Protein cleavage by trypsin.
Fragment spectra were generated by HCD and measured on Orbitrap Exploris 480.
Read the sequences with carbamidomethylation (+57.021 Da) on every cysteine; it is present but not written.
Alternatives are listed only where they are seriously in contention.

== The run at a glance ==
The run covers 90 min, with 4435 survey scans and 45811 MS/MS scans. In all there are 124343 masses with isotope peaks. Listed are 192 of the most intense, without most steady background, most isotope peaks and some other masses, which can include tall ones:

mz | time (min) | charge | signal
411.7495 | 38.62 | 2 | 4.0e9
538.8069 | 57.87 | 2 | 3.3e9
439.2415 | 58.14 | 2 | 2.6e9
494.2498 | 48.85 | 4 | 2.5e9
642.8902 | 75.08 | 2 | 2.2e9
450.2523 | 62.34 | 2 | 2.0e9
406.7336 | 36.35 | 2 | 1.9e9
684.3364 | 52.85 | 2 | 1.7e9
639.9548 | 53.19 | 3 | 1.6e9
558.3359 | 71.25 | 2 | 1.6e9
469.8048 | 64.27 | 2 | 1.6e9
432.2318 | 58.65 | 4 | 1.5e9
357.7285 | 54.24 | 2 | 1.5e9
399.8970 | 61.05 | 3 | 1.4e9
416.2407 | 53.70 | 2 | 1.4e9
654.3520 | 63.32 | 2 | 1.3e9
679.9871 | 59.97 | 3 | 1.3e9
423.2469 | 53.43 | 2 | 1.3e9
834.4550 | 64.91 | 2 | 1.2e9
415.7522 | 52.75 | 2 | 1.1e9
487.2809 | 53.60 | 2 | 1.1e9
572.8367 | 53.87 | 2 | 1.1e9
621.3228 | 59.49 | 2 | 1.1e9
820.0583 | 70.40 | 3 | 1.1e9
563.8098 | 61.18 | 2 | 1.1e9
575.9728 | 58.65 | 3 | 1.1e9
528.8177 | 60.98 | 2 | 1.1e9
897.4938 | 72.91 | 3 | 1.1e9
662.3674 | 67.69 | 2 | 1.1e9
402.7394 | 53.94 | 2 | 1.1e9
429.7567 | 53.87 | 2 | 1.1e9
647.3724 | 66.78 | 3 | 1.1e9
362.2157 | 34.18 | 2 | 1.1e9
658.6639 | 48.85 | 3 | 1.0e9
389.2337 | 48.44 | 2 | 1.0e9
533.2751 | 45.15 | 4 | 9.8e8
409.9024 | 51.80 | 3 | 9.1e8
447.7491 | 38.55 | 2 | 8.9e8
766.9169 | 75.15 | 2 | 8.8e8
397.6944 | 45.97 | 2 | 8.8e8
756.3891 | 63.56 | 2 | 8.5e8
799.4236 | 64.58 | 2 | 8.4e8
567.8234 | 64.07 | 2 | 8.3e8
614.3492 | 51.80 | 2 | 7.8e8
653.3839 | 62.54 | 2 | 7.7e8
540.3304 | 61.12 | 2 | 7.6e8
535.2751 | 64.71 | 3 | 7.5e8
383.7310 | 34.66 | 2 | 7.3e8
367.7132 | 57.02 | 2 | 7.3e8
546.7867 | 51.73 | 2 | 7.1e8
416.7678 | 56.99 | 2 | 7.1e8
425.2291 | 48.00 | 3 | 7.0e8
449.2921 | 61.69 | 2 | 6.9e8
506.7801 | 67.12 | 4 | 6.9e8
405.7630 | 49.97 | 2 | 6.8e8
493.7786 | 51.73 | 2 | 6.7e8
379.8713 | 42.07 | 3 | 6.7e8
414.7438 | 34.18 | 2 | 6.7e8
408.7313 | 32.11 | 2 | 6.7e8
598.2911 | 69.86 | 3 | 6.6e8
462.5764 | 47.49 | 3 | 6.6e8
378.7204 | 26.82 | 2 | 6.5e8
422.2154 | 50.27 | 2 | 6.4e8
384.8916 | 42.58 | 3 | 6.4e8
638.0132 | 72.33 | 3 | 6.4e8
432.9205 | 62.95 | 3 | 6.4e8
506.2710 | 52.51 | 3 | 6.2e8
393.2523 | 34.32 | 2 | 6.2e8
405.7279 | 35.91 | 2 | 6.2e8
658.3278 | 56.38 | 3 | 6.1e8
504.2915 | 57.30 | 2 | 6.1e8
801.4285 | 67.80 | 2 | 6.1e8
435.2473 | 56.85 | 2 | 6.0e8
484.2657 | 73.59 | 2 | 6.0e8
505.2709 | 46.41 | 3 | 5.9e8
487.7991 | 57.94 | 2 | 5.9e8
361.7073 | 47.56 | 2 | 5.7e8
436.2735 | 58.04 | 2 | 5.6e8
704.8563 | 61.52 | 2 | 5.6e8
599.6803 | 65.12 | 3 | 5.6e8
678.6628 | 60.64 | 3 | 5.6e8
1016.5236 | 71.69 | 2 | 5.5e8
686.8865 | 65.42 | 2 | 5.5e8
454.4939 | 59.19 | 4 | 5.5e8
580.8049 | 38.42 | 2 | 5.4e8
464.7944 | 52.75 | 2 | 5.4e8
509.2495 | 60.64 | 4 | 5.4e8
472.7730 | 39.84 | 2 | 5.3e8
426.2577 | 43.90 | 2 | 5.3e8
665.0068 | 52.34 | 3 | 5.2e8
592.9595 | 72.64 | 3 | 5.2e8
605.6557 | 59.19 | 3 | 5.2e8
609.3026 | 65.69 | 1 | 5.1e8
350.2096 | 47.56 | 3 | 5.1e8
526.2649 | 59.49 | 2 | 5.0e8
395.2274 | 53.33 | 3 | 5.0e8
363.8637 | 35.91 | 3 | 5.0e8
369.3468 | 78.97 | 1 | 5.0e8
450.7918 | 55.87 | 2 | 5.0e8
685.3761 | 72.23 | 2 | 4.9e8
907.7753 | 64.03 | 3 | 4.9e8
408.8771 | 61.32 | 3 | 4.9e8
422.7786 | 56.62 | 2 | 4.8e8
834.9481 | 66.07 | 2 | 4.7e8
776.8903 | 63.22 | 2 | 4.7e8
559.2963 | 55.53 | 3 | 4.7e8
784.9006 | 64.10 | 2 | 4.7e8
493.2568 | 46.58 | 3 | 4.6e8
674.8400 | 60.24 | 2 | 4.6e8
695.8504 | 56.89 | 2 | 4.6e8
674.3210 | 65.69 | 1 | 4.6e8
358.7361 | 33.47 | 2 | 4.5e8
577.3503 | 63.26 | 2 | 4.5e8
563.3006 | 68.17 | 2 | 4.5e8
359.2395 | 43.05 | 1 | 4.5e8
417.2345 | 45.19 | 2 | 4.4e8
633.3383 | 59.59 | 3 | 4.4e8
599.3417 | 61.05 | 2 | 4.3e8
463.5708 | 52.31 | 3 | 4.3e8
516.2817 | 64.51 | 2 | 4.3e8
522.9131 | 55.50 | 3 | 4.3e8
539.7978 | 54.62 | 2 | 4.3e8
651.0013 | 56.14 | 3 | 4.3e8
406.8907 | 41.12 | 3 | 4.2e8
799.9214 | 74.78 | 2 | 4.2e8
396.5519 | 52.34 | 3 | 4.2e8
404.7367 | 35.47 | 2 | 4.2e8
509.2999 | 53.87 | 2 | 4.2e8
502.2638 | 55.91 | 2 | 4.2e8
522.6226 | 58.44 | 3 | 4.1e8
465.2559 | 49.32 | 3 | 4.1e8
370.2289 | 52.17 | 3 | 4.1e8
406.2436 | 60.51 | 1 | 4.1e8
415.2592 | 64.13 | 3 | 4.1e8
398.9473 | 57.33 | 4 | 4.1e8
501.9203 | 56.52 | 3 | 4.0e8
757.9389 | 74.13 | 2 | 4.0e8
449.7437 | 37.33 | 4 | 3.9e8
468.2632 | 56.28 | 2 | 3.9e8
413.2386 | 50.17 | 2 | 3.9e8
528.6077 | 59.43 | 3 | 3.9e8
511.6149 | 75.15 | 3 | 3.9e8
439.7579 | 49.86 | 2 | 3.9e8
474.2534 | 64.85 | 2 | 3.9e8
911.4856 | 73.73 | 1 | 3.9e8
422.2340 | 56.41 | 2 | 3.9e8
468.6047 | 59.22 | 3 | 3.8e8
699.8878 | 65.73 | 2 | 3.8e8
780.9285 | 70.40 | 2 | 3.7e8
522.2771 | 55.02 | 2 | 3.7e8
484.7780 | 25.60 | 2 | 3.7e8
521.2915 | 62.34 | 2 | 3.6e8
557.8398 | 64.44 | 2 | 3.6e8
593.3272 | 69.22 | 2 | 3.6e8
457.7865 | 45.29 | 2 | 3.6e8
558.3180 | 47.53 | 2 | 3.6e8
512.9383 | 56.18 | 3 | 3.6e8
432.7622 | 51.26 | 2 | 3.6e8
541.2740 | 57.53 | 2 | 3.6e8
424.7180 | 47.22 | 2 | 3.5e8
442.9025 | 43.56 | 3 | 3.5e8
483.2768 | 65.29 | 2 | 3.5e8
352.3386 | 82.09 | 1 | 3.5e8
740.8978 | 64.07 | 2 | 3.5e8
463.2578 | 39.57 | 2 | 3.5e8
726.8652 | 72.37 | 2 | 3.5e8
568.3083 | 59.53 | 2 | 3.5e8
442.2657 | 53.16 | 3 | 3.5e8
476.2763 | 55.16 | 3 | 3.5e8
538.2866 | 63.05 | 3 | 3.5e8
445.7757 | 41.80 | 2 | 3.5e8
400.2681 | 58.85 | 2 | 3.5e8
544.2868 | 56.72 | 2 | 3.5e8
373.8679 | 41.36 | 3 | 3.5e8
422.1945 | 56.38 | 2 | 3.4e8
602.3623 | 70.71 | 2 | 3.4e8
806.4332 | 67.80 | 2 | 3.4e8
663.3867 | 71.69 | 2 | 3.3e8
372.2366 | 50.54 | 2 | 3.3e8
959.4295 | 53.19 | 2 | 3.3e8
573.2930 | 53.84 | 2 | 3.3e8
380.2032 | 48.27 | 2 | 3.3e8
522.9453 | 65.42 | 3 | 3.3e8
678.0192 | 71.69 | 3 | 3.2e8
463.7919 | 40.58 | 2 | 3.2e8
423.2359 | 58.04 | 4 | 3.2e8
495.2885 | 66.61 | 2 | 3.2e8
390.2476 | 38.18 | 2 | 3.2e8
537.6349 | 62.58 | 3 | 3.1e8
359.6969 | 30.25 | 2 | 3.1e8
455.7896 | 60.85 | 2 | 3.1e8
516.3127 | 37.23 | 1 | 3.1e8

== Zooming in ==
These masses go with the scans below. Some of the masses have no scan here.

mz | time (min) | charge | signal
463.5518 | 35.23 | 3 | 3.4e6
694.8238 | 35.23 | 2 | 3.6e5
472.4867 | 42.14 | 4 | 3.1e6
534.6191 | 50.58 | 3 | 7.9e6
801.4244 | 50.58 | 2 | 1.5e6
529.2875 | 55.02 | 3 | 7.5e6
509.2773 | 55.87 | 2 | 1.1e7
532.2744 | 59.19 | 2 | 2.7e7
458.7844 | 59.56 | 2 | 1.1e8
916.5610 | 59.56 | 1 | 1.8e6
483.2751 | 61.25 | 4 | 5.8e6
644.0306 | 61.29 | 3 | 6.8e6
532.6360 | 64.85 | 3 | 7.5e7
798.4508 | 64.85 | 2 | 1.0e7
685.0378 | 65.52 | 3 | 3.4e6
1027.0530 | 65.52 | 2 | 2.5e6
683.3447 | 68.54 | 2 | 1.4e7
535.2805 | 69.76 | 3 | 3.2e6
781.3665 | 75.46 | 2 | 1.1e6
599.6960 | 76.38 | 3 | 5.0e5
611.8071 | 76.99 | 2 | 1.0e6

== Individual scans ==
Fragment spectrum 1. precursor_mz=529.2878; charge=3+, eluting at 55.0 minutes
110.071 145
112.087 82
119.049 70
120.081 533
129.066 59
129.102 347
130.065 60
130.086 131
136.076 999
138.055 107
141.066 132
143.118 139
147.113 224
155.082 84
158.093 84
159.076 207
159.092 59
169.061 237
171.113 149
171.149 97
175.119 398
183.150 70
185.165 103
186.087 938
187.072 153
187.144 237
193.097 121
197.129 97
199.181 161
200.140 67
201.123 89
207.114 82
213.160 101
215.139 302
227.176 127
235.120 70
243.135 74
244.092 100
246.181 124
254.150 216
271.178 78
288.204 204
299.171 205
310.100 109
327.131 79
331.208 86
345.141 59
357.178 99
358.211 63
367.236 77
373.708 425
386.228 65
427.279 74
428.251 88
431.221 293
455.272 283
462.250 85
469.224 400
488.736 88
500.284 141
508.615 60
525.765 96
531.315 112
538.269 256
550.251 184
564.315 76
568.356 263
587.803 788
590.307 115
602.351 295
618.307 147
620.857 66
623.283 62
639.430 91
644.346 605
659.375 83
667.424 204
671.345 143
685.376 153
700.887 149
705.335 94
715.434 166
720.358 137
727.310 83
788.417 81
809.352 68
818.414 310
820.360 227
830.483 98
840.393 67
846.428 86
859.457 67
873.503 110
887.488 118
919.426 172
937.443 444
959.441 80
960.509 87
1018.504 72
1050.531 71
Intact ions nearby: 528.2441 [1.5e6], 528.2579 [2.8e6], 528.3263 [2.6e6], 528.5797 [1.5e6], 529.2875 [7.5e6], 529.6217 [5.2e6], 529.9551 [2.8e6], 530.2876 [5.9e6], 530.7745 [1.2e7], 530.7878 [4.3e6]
Ions assigned:
112.087	immonium R-NH3
158.093	a2
169.061	b2-NH3
175.119	y1
186.087	b2
271.178	a3
299.171	b3
373.708	y6²⁺
431.221	y7²⁺
488.736	y8²⁺
538.269	y9²⁺
587.803	y10²⁺
644.346	y11²⁺
700.887	y12²⁺
959.441	y8-NH3
Top hit: ANILVVDDQMGVRR
How sure: confident
Runners-up: none

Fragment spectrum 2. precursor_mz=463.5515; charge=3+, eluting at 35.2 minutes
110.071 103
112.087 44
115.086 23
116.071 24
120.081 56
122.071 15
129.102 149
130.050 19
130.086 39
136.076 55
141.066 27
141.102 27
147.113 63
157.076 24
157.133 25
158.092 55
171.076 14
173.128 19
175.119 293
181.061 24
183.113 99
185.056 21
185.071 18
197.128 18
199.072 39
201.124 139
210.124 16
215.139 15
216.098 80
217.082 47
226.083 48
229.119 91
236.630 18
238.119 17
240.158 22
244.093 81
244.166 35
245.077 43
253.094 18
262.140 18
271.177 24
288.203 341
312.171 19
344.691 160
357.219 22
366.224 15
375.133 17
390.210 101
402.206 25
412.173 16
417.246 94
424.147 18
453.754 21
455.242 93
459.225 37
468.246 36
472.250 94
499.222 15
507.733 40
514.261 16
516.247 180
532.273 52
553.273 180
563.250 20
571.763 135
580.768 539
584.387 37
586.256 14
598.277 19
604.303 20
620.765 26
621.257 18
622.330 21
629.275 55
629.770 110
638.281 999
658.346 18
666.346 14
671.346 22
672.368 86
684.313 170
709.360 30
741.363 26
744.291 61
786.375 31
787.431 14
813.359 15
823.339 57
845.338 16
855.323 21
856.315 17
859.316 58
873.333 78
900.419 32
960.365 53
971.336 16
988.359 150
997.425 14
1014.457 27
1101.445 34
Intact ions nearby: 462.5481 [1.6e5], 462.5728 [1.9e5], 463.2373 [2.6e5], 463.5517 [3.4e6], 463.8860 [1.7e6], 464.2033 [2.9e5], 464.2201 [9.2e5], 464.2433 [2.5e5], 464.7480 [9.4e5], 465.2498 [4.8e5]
Ions assigned:
112.087	immonium R-NH3
158.092	y1-NH3
175.119	y1
201.124	a2
216.098	int EN-CO
217.082	int DE-CO
226.083	int EN-H2O
229.119	b2
244.093	int EN
245.077	int DE
271.177	y2-NH3
288.203	y2
344.691	y5²⁺
402.206	y6²⁺
417.246	y3
459.225	y7²⁺
507.733	y8-NH3²⁺
514.261	y4-H2O
516.247	y8²⁺
532.273	y4
571.763	y9-H2O²⁺
580.768	y9²⁺
629.275	y10-H2O²⁺
629.770	y10-NH3²⁺
638.281	y10²⁺
671.346	y5-NH3
786.375	y6-NH3
900.419	y7-NH3
1014.457	y8-NH3
1101.445	b9
Top hit: LDENNDRDEIR
How sure: confident
Runners-up: none

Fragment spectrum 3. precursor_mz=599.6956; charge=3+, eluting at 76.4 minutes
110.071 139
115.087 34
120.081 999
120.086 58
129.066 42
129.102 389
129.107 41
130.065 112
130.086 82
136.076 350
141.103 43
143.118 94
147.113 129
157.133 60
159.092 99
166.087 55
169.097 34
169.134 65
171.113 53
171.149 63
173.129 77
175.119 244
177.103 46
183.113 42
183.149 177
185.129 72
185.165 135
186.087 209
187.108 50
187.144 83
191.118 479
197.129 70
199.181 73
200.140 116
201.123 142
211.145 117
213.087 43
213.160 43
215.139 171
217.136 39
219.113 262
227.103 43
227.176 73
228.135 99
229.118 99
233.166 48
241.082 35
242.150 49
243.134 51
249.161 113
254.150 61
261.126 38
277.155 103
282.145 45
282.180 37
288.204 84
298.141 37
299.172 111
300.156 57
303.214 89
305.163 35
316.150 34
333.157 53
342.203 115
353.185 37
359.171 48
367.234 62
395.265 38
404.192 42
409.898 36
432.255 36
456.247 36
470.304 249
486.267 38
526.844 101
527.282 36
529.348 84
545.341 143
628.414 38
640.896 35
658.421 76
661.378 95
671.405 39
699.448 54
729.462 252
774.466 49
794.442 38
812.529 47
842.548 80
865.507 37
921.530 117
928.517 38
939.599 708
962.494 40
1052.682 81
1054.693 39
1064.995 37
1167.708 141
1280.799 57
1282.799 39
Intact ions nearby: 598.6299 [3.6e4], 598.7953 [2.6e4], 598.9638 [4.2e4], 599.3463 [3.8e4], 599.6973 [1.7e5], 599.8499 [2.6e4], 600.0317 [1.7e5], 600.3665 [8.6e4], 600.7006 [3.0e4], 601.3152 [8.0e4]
Ions assigned:
120.081	immonium F
175.119	y1
191.118	a2
219.113	b2
282.180	int PIA
299.172	int ANL
303.214	y2
333.157	int FAN
342.203	int LLD
395.265	int LPIA
404.192	b4
432.255	y3
456.247	int NLLD
470.304	y8²⁺
526.844	y9²⁺
545.341	y4
640.896	y11²⁺
658.421	y5
729.462	y6
842.548	y7
939.599	y8
1052.682	y9
1167.708	y10
1280.799	y11
Top hit: AFANLLDLPIAIIEKR
How sure: confident
Runners-up: none

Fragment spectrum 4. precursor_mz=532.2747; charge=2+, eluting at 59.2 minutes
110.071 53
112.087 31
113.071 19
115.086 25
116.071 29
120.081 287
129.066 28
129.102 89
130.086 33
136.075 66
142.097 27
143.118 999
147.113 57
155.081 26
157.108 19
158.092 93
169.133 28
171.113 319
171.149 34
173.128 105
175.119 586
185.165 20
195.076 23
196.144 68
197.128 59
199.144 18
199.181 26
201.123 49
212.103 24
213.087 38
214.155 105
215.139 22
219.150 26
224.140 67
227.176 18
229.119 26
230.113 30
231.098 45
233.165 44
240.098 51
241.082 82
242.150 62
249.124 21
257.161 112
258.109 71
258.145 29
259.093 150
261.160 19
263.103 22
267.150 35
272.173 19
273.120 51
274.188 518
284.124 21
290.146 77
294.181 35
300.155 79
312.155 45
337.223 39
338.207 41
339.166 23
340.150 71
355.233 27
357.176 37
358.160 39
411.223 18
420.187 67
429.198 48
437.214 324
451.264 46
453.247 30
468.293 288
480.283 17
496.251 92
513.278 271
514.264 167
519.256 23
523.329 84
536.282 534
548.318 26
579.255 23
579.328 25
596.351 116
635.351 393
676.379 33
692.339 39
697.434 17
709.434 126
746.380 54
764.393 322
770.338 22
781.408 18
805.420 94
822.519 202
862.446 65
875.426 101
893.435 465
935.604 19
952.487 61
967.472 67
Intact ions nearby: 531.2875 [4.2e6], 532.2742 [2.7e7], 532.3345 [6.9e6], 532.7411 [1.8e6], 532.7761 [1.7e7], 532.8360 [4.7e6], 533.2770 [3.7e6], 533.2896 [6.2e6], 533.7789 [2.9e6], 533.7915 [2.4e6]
Ions assigned:
112.087	immonium R-NH3
120.081	immonium F
143.118	a2
157.108	y1-H2O
158.092	y1-NH3
171.113	b2
171.149	int VV-CO
175.119	y1
199.144	int VV
201.123	int EV-CO
229.119	int EV
231.098	int EE-CO
241.082	int EE-H2O
259.093	int EE
263.103	int FD
273.120	y2-NH3
290.146	y2
300.155	b3
340.150	int EEV-H2O
358.160	int EEV
420.187	y3-NH3
429.198	b4
437.214	y3
519.256	y4-NH3
536.282	y4
635.351	y5
746.380	y6-H2O
764.393	y6
875.426	y7-H2O
893.435	y7
Top hit: GIEEVVFDR
How sure: confident
Runners-up: none
Likely interfering peptide: QLLLQPPVR [z=2] - b2 242.150, y2 274.188, b3 355.233, y4 468.293, y5 596.351, y6 709.434, y7 822.519, y8 935.604

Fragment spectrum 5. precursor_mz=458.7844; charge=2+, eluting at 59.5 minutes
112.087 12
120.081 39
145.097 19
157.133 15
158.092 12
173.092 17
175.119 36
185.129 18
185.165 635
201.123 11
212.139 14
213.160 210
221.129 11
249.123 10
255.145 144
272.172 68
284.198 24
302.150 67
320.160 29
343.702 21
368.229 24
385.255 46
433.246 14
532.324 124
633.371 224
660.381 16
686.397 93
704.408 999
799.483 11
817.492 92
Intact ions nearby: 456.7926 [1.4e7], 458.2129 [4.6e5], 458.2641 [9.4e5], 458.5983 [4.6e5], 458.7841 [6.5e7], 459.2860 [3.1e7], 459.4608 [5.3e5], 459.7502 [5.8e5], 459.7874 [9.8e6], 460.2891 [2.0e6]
Ions assigned:
112.087	immonium R-NH3
120.081	immonium F
145.097	int AT-CO
157.133	int IA-CO
158.092	y1-NH3
173.092	int AT
175.119	y1
185.129	int IA
185.165	a2
213.160	b2
221.129	int TF-CO
249.123	int TF
255.145	y2-NH3
272.172	y2
284.198	b3
302.150	int ATF-H2O
320.160	int ATF
343.702	y6-H2O²⁺
368.229	y3-NH3
385.255	y3
433.246	int IATF
532.324	y4
633.371	y5
686.397	y6-H2O
704.408	y6
799.483	y7-H2O
817.492	y7
Top hit: VIATFLPR
How sure: confident
Runners-up: none

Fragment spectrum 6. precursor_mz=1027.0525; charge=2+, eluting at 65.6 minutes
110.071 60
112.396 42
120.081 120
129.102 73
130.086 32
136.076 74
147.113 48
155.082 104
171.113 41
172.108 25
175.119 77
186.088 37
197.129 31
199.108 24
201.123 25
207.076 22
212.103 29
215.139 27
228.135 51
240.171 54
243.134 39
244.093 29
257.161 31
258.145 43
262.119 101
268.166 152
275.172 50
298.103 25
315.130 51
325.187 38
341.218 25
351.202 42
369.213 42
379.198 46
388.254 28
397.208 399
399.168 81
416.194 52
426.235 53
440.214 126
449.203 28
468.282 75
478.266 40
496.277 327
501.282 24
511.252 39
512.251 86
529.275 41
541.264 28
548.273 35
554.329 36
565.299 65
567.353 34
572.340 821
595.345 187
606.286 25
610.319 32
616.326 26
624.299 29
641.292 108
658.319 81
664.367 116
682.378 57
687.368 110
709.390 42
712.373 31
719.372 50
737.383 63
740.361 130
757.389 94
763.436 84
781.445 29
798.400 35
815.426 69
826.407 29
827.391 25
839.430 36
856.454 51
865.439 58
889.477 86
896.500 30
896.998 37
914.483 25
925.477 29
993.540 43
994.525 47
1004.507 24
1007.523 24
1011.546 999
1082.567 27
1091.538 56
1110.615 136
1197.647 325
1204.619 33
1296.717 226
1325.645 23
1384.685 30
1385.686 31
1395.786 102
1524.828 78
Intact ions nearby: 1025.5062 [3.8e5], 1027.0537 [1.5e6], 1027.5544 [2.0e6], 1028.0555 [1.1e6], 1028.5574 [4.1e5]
Ions assigned:
120.081	immonium F
129.102	y1-H2O
130.086	y1-NH3
147.113	y1
155.082	int PG
171.113	int GL
197.129	int VP
201.123	int SI
212.103	int NP
215.139	int LE-CO
228.135	int VQ
243.134	int LE
244.093	int QD
257.161	y2-H2O
258.145	y2-NH3
262.119	b2
268.166	int PGL
275.172	y2
325.187	int PVQ
388.254	y3
397.208	int PGLE
399.168	b4-NH3
416.194	b4
426.235	int PSIQ
440.214	int PVQD
496.277	int PGLEV
501.282	a5
512.251	b5-NH3
529.275	b5
554.329	y5-H2O
572.340	y5
595.345	int PGLEVV
624.299	int PVQDPS
641.292	b6-NH3
658.319	b6
687.368	y6
740.361	b7-NH3
757.389	b7
798.400	y7-NH3
815.426	y7
839.430	b8-NH3
856.454	b8
896.500	y17²⁺
896.998	y17²⁺ iso1
925.477	b9-H2O
993.540	y9-H2O
994.525	y9-NH3
1011.546	y9
1110.615	y10
1197.647	y11
1296.717	y12
1395.786	y13
1524.828	y14
Top hit: FNPGLEVVSVPVQDPSIQK
How sure: confident
Runners-up: none

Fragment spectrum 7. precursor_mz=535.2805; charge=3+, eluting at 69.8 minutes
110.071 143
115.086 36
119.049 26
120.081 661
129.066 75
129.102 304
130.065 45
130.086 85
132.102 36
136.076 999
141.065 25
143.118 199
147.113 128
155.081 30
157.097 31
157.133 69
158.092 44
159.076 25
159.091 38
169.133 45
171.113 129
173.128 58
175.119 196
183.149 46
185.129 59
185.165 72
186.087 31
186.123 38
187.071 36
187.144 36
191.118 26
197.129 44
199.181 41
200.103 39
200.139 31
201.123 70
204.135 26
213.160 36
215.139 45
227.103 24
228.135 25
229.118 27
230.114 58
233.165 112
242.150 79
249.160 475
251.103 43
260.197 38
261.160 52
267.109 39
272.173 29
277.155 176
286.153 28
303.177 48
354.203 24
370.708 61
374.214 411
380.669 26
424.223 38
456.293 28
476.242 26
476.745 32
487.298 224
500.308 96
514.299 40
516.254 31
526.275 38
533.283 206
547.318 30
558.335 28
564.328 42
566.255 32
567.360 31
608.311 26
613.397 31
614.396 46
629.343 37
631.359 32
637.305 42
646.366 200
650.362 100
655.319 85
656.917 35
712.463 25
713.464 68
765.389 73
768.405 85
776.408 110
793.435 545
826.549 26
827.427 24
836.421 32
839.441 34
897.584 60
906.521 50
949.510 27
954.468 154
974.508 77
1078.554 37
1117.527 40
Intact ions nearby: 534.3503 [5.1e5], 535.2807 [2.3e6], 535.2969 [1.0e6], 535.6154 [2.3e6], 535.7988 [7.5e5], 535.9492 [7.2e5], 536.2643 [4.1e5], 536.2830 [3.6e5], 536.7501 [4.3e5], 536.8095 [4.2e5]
Ions assigned:
110.071	immonium H
120.081	immonium F
129.066	b2
136.076	immonium Y
157.133	int LA-CO
158.092	y1-NH3
159.076	int AD-CO
175.119	y1
185.129	int LA
187.071	int AD
200.103	int AQ
233.165	int FL-CO
249.160	int YI-CO
261.160	int FL
267.109	int HE
277.155	int YI
286.153	y2-NH3
303.177	y2
374.214	y3
487.298	y4
526.275	b5
608.311	y10²⁺
637.305	b6-H2O
650.362	y5
655.319	b6
765.389	y6
768.405	b7
836.421	y7
839.441	b8
949.510	y8
954.468	b9
1078.554	y9
1117.527	b10
Top hit: AGFLHELADYIAQR
How sure: confident
Runners-up: none

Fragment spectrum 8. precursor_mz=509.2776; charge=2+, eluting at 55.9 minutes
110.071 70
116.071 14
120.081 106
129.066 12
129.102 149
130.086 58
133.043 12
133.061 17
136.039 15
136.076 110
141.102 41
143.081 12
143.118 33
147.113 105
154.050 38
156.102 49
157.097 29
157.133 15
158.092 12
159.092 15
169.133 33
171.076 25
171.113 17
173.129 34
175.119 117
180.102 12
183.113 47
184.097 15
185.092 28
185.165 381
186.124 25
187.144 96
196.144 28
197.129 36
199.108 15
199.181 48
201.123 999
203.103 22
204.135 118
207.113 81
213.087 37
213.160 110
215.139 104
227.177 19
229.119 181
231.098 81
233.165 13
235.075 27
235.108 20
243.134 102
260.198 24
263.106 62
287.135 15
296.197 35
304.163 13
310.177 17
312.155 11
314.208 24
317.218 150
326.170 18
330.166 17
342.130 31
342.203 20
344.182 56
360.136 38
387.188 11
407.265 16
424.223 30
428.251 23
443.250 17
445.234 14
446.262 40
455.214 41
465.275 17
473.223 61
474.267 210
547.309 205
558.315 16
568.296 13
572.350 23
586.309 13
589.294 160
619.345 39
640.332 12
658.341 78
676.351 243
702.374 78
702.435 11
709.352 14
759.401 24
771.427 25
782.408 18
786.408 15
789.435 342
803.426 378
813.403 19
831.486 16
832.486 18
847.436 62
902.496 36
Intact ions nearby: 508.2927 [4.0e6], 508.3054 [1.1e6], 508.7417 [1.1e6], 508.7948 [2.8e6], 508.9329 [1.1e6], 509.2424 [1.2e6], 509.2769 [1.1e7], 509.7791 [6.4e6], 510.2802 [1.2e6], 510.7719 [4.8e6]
Ions assigned:
129.102	y1-H2O
130.086	y1-NH3
147.113	y1
186.124	y2-H2O
201.123	a2
204.135	y2
229.119	b2
314.208	a3
317.218	y3
326.170	int IET-H2O
330.166	y6-NH3²⁺
342.203	b3
344.182	int IET
428.251	y4-H2O
443.250	y8-NH3²⁺
446.262	y4
473.223	int IETE
547.309	y5
658.341	y6-H2O
676.351	y6
771.427	y7-H2O
789.435	y7
Top hit: DIIETELGK
How sure: confident
Runners-up: none

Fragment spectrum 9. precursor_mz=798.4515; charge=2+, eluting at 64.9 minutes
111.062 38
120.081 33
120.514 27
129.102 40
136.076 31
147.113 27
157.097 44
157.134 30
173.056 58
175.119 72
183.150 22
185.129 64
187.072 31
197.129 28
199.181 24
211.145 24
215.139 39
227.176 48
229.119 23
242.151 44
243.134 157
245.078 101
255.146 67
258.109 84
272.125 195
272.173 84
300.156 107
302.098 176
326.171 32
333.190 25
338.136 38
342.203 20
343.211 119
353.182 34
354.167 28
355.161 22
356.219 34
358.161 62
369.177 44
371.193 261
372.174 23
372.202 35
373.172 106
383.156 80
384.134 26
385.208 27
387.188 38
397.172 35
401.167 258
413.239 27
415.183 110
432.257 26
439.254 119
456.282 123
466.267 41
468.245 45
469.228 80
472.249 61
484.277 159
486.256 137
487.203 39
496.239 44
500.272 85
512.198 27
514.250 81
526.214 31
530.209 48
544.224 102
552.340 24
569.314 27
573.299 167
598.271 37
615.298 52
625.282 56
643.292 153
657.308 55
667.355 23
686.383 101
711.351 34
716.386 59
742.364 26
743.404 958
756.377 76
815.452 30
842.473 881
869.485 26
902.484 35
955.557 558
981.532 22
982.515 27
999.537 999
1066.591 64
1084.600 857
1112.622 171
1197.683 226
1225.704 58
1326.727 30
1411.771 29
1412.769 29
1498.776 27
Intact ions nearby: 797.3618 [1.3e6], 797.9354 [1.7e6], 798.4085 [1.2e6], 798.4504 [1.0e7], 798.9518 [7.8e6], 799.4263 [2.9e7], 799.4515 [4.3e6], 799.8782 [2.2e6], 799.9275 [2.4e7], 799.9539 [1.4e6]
Ions assigned:
120.081	immonium F
157.134	a2
175.119	y1
185.129	b2
242.151	b3
258.109	int AGE
300.156	int GEL
333.190	y3
353.182	b4-H2O
356.219	int ELL
371.193	b4
413.239	int GELL
432.257	y4
456.282	a5
466.267	b5-H2O
484.277	b5
500.272	y9²⁺
569.314	y5
667.355	int PSVFHV
716.386	y6
815.452	y7
902.484	y8
981.532	y9-H2O
982.515	y9-NH3
999.537	y9
1112.622	y10
1225.704	y11
1411.771	y13
1412.769	y13 iso1
Top hit: IAGELLPSVFHVSAR
How sure: confident
Runners-up: none
Likely interfering peptide: VGDEIEIVGLTEAPR [z=2] - b2 157.097, b3 272.125, y2 272.173, y3 343.211, b4 401.167, y4 472.249, b5 514.250, y5 573.299, b6 643.292, y6 686.383, y7 743.404, b7 756.377, y8 842.473, y9 955.557, y10 1084.600, y11 1197.683, y12 1326.727, y14 1498.776

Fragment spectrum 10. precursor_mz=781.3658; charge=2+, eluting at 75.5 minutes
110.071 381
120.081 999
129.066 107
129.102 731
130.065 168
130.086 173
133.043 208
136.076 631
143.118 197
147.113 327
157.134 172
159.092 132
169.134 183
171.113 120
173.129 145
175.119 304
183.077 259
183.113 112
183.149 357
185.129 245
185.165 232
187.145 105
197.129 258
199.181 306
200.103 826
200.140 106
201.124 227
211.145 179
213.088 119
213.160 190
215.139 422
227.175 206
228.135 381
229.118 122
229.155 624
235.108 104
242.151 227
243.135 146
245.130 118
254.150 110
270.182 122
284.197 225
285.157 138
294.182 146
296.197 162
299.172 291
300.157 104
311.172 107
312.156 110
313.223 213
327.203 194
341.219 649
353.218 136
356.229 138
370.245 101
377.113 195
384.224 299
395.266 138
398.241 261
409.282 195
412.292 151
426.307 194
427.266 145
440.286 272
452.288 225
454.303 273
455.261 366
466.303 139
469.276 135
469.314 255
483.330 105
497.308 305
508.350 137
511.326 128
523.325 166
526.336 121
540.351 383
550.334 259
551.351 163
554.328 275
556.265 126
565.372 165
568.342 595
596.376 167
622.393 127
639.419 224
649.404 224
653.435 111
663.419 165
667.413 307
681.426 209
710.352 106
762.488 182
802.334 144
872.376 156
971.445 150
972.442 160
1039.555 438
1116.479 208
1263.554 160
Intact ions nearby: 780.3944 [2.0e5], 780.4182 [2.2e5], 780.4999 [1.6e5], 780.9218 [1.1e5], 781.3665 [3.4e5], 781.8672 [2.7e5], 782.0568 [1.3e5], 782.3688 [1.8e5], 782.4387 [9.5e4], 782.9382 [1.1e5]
Ions assigned:
120.081	immonium F
129.102	y1-H2O
130.086	y1-NH3
147.113	y1
183.077	b2-NH3
200.103	b2
294.182	y2
299.172	b3
556.265	y4
802.334	y6
1116.479	y9
1263.554	y10
Top hit: AQVFSNIMDMMFK
How sure: confident
Runners-up: none

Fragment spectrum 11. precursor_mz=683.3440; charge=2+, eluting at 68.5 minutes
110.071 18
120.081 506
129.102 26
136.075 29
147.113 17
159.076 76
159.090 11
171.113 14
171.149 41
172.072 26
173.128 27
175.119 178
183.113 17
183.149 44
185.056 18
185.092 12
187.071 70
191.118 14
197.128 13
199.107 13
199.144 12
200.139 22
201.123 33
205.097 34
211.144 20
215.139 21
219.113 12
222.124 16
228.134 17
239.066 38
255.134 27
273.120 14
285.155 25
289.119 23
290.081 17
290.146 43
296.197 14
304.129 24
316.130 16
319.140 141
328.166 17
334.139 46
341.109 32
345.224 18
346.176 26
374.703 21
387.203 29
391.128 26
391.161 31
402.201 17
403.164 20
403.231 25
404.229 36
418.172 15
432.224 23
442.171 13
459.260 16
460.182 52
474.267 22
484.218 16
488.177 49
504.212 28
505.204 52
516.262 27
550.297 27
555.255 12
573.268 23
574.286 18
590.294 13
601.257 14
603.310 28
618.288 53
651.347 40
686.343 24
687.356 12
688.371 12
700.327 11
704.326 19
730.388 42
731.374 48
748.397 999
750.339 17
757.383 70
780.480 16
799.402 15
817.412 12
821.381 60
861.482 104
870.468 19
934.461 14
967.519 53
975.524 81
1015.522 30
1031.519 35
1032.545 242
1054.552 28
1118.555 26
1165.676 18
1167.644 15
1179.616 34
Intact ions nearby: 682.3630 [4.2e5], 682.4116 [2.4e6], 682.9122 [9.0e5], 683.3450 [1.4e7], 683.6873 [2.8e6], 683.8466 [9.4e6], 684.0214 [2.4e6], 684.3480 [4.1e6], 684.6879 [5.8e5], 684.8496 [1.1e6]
Ions assigned:
120.081	immonium F
159.076	a2
171.113	int PT-CO
172.072	int GN
175.119	y1
183.149	int IP-CO
187.071	b2
191.118	int AF-CO
199.107	int PT
200.139	int NI-CO
205.097	int FG
211.144	int IP
219.113	int AF
228.134	int NI
273.120	y2-NH3
285.155	int GNI
290.146	y2
316.130	b3-H2O
319.140	int FGN
328.166	int PTF-H2O
334.139	b3
346.176	int PTF
374.703	y6²⁺
391.161	b4
403.231	y3
432.224	int FGNI
459.260	int IPTF
488.177	b5-NH3
505.204	b5
550.297	y4
574.286	int PTFID
590.294	a6
601.257	b6-NH3
618.288	b6
651.347	y5
730.388	y6-H2O
731.374	y6-NH3
748.397	y6
861.482	y7
975.524	y8
1015.522	y9-NH3
1032.545	y9
1179.616	y10
Top hit: DAFGNIPTFIDR
How sure: confident
Runners-up: none
Likely interfering peptide: VTITCEIISPIAM[+15.9949]EEGLR [z=3] - b2 201.123, y3 345.224, y4 474.267, y5 603.310, b6 704.326, b7 817.412, y7 821.381, y8 934.461, y9 1031.519, y10 1118.555

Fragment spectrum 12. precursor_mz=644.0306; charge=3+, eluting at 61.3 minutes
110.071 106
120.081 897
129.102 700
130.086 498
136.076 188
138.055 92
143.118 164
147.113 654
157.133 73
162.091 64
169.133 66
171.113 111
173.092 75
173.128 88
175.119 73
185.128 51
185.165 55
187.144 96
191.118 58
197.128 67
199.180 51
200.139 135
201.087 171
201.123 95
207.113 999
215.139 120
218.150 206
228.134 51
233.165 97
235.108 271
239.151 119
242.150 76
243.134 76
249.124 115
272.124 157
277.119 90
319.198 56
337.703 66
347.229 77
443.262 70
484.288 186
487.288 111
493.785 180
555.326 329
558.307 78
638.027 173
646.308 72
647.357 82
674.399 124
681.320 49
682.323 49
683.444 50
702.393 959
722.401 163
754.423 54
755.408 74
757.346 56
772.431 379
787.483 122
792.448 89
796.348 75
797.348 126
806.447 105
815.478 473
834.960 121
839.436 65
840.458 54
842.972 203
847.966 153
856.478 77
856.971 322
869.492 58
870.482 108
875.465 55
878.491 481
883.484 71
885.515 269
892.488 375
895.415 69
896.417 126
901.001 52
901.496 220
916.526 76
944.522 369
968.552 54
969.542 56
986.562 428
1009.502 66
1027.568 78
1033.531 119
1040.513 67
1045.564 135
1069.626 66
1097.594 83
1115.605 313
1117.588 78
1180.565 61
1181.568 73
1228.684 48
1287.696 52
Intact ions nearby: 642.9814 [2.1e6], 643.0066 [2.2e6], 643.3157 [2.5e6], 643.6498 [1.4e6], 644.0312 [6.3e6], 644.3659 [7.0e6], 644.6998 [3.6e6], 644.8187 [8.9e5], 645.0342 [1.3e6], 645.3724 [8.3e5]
Ions assigned:
120.081	b2-NH3²⁺
129.102	y1-H2O
130.086	y1-NH3
147.113	y1
173.092	int AT
187.144	int TI-CO
197.128	int TI-H2O
200.139	y2-H2O
201.087	int EA
201.123	y2-NH3
215.139	int TI
218.150	y2
239.151	b2-NH3
243.134	int LE
319.198	y3
443.262	y8²⁺
484.288	b4
487.288	y5
493.785	y9²⁺
555.326	b5
558.307	y10²⁺
638.027	prec-H2O³⁺
674.399	a6
702.393	b6
722.401	b12²⁺
754.423	y7-H2O
755.408	y7-NH3
772.431	y7
787.483	a7
806.447	b14²⁺
815.478	b7
847.966	b15-H2O²⁺
856.971	b15²⁺
883.484	b16-H2O²⁺
885.515	y8
892.488	b16²⁺
916.526	a8
944.522	b8
968.552	y9-H2O
969.542	y9-NH3
986.562	y9
1045.564	b9
1097.594	y10-H2O
1115.605	y10
1228.684	y11
1287.696	b11
Top hit: VRVEAFLETIERPATAK
How sure: confident
Runners-up: none

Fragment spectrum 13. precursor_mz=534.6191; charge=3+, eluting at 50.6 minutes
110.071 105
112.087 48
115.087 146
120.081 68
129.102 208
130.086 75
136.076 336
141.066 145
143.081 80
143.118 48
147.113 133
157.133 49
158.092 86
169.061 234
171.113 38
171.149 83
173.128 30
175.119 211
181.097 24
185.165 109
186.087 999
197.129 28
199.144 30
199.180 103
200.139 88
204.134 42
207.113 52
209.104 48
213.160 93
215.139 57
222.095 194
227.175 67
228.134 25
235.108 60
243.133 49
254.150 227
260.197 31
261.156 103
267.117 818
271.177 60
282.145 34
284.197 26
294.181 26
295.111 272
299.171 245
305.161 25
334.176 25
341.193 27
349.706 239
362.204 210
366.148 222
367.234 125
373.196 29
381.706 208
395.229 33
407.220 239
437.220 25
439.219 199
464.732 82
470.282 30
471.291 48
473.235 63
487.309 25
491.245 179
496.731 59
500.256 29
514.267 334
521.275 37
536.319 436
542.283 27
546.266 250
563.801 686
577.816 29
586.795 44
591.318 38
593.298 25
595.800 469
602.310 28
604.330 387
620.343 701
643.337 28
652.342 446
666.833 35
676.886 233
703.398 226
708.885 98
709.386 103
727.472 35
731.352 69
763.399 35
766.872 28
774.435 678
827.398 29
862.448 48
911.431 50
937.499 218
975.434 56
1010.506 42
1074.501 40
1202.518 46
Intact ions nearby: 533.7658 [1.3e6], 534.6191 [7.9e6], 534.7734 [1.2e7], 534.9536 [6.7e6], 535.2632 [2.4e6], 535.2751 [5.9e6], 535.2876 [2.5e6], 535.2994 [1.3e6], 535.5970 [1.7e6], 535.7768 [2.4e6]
Relative to scan 1, the neutral mass is about 15.99 Da heavier. The peaks in common include that scan's b2, b3 and y1. Moved by the same mass, divided by the ion's charge: that scan's y6²⁺ to 381.706, y7²⁺ to 439.219, y8²⁺ to 496.731, y9²⁺ to 546.266, y10²⁺ to 595.800.
Ions assigned:
112.087	immonium R-NH3
158.092	a2
169.061	b2-NH3
175.119	y1
186.087	b2
271.177	a3
282.145	b3-NH3
299.171	b3
349.706	y6-CH4SO²⁺
373.196	y6-NH3²⁺
381.706	y6²⁺
395.229	b4-NH3
407.220	y7-CH4SO²⁺
439.219	y7²⁺
464.732	y8-CH4SO²⁺
470.282	y4-NH3
487.309	y4
496.731	y8²⁺
514.267	y9-CH4SO²⁺
546.266	y9²⁺
563.801	y10-CH4SO²⁺
586.795	y10-H2O²⁺
595.800	y10²⁺
620.343	y11-CH4SO²⁺
643.337	y11-H2O²⁺
652.342	y11²⁺
676.886	y12-CH4SO²⁺
708.885	y12²⁺
709.386	y12²⁺ iso1
975.434	y8-NH3
1074.501	y9-NH3
Top hit: ANILVVDDQM[+15.9949]GVRR
How sure: confident
Runners-up: none
Likely interfering peptide: MYAVIETGGK [z=2] - y1 147.113, y2 204.134, y3 261.156, b2 295.111, y4 362.204, b3 366.148, y5 491.245, y6 604.330, y7 703.398, y8 774.435, y9 937.499

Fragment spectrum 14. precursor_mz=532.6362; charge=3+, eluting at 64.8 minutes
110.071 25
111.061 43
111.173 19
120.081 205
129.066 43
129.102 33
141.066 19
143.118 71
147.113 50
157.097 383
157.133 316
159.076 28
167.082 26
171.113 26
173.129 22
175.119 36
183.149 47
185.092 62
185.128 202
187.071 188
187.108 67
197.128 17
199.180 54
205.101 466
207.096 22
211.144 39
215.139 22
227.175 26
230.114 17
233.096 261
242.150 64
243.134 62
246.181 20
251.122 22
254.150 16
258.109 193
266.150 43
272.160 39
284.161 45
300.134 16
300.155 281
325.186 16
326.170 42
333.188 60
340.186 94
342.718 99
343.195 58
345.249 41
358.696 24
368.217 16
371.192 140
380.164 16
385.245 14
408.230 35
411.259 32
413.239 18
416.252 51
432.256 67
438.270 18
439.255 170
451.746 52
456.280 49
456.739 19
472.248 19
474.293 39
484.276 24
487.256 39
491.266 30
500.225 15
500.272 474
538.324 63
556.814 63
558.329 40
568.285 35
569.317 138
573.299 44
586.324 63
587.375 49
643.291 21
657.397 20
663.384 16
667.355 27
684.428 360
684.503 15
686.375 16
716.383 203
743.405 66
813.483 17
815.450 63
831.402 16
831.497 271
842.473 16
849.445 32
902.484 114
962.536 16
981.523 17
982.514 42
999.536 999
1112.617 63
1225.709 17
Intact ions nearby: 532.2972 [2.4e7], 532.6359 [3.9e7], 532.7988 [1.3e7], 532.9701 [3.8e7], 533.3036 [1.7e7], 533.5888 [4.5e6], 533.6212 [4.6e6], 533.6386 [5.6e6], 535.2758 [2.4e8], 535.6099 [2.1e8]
Same neutral mass as scan 9, at another charge and at about the same time. Recurring here: scan 9's y5, y6, y7, y8, y9, y9²⁺, y10 and y11.
Ions assigned:
110.071	immonium H
120.081	immonium F
129.066	int AG
141.066	int SA-H2O
157.133	a2
159.076	int SA
167.082	int PS-H2O
175.119	y1
183.149	int LP-CO
185.092	int PS
185.128	b2
187.071	int GE
187.108	int SV
199.180	int LL-CO
211.144	int LP
215.139	int EL-CO
227.175	int LL
242.150	b3
243.134	int EL
258.109	int AGE
266.150	int PSV-H2O
284.161	int PSV
300.155	int GEL
333.188	y3
343.195	a4
358.696	y6²⁺
371.192	b4
408.230	y7²⁺
411.259	int LLPS
413.239	int GELL
432.256	y4
451.746	y8²⁺
456.280	a5
484.276	b5
491.266	y9-H2O²⁺
500.272	y9²⁺
556.814	y10²⁺
568.285	int PSVFH
569.317	y5
667.355	int PSVFHV
716.383	y6
815.450	y7
902.484	y8
981.523	y9-H2O
982.514	y9-NH3
999.536	y9
1112.617	y10
1225.709	y11
Top hit: IAGELLPSVFHVSAR
How sure: confident
Runners-up: none
Likely interfering peptide: VGDEIEIVGLTEAPR [z=3] - b2 157.097, y4 472.248, y5 573.299, b6 643.291, y7 743.405, y8 842.473

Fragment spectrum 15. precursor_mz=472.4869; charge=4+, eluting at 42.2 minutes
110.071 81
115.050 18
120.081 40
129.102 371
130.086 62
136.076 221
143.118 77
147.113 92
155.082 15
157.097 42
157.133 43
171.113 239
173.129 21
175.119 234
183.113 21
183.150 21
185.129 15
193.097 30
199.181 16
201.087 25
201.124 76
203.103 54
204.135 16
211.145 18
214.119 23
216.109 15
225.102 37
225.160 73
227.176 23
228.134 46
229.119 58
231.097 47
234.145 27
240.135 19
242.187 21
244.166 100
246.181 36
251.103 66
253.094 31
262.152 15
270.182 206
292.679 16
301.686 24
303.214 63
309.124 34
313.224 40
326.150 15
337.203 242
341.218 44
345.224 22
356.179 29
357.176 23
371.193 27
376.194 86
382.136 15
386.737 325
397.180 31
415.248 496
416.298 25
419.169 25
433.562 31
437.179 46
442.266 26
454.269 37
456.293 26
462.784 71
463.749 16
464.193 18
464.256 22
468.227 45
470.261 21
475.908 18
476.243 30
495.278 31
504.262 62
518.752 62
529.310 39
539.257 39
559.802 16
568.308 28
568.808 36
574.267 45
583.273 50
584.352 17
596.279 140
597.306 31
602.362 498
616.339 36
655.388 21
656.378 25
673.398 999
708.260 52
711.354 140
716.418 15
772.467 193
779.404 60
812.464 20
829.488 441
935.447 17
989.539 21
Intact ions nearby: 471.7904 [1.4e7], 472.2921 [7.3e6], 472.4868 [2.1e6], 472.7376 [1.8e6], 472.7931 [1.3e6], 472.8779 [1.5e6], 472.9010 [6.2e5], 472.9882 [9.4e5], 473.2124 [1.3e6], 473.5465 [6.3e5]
Ions assigned: none made
Top hit: not identified
Several fragments fit a peptide of similar m/z: YYHDEIGYNSR [z=3] - y1 175.119, y2 262.152, y3 376.194, b3 464.193, y4 539.257, y5 596.279, b5 708.260

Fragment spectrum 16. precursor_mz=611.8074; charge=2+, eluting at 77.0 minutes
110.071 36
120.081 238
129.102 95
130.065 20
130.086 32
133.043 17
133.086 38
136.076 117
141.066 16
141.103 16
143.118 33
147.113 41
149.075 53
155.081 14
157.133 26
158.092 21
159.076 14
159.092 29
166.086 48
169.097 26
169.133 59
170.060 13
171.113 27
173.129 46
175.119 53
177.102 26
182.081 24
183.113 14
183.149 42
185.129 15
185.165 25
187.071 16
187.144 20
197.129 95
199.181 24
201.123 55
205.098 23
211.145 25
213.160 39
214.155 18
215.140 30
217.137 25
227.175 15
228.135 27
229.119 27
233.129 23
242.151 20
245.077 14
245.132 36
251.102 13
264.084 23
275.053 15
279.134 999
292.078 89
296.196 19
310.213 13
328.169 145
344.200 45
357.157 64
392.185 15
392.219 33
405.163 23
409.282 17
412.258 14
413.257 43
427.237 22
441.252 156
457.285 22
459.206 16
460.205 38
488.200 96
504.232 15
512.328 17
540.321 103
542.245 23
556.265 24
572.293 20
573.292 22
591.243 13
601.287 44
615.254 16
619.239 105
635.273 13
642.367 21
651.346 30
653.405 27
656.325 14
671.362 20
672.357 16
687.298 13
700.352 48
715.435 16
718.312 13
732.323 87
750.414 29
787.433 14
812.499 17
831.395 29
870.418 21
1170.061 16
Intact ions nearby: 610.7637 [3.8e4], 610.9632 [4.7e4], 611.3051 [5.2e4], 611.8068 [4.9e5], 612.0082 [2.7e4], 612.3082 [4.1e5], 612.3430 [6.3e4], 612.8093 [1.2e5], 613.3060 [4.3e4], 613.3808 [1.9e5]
Ions assigned:
133.043	immonium C(cam)
136.076	immonium Y
182.081	y1
264.084	a2
279.134	y2
292.078	b2
310.213	int VLP
328.169	int PVM
344.200	int VMI
357.157	int CPV
392.219	y3
441.252	int PVMI
457.285	int MIVL
460.205	a4
488.200	b4
540.321	int PVMIV
591.243	a5
619.239	b5
653.405	int PVMIVL
732.323	b6
831.395	b7
Top hit: MCPVMIVLPY
How sure: confident
Runners-up: none

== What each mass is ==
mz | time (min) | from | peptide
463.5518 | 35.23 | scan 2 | LDENNDRDEIR
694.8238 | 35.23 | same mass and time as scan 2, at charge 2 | LDENNDRDEIR
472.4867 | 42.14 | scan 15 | not assigned
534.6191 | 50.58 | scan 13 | ANILVVDDQM[+15.9949]GVRR
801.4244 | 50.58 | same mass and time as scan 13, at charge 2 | ANILVVDDQM[+15.9949]GVRR
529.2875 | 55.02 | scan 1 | ANILVVDDQMGVRR
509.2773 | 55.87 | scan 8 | DIIETELGK
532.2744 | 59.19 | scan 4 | GIEEVVFDR
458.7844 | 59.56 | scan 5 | VIATFLPR
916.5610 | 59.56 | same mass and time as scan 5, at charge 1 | VIATFLPR
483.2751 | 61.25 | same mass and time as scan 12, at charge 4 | VRVEAFLETIERPATAK
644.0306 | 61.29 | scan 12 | VRVEAFLETIERPATAK
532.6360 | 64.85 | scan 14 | IAGELLPSVFHVSAR
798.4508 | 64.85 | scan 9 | IAGELLPSVFHVSAR
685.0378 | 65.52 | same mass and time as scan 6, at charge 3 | FNPGLEVVSVPVQDPSIQK
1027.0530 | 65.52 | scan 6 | FNPGLEVVSVPVQDPSIQK
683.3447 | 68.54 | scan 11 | DAFGNIPTFIDR
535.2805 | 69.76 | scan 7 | AGFLHELADYIAQR
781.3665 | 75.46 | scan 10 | AQVFSNIMDMMFK
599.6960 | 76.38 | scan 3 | AFANLLDLPIAIIEKR
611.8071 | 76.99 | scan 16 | MCPVMIVLPY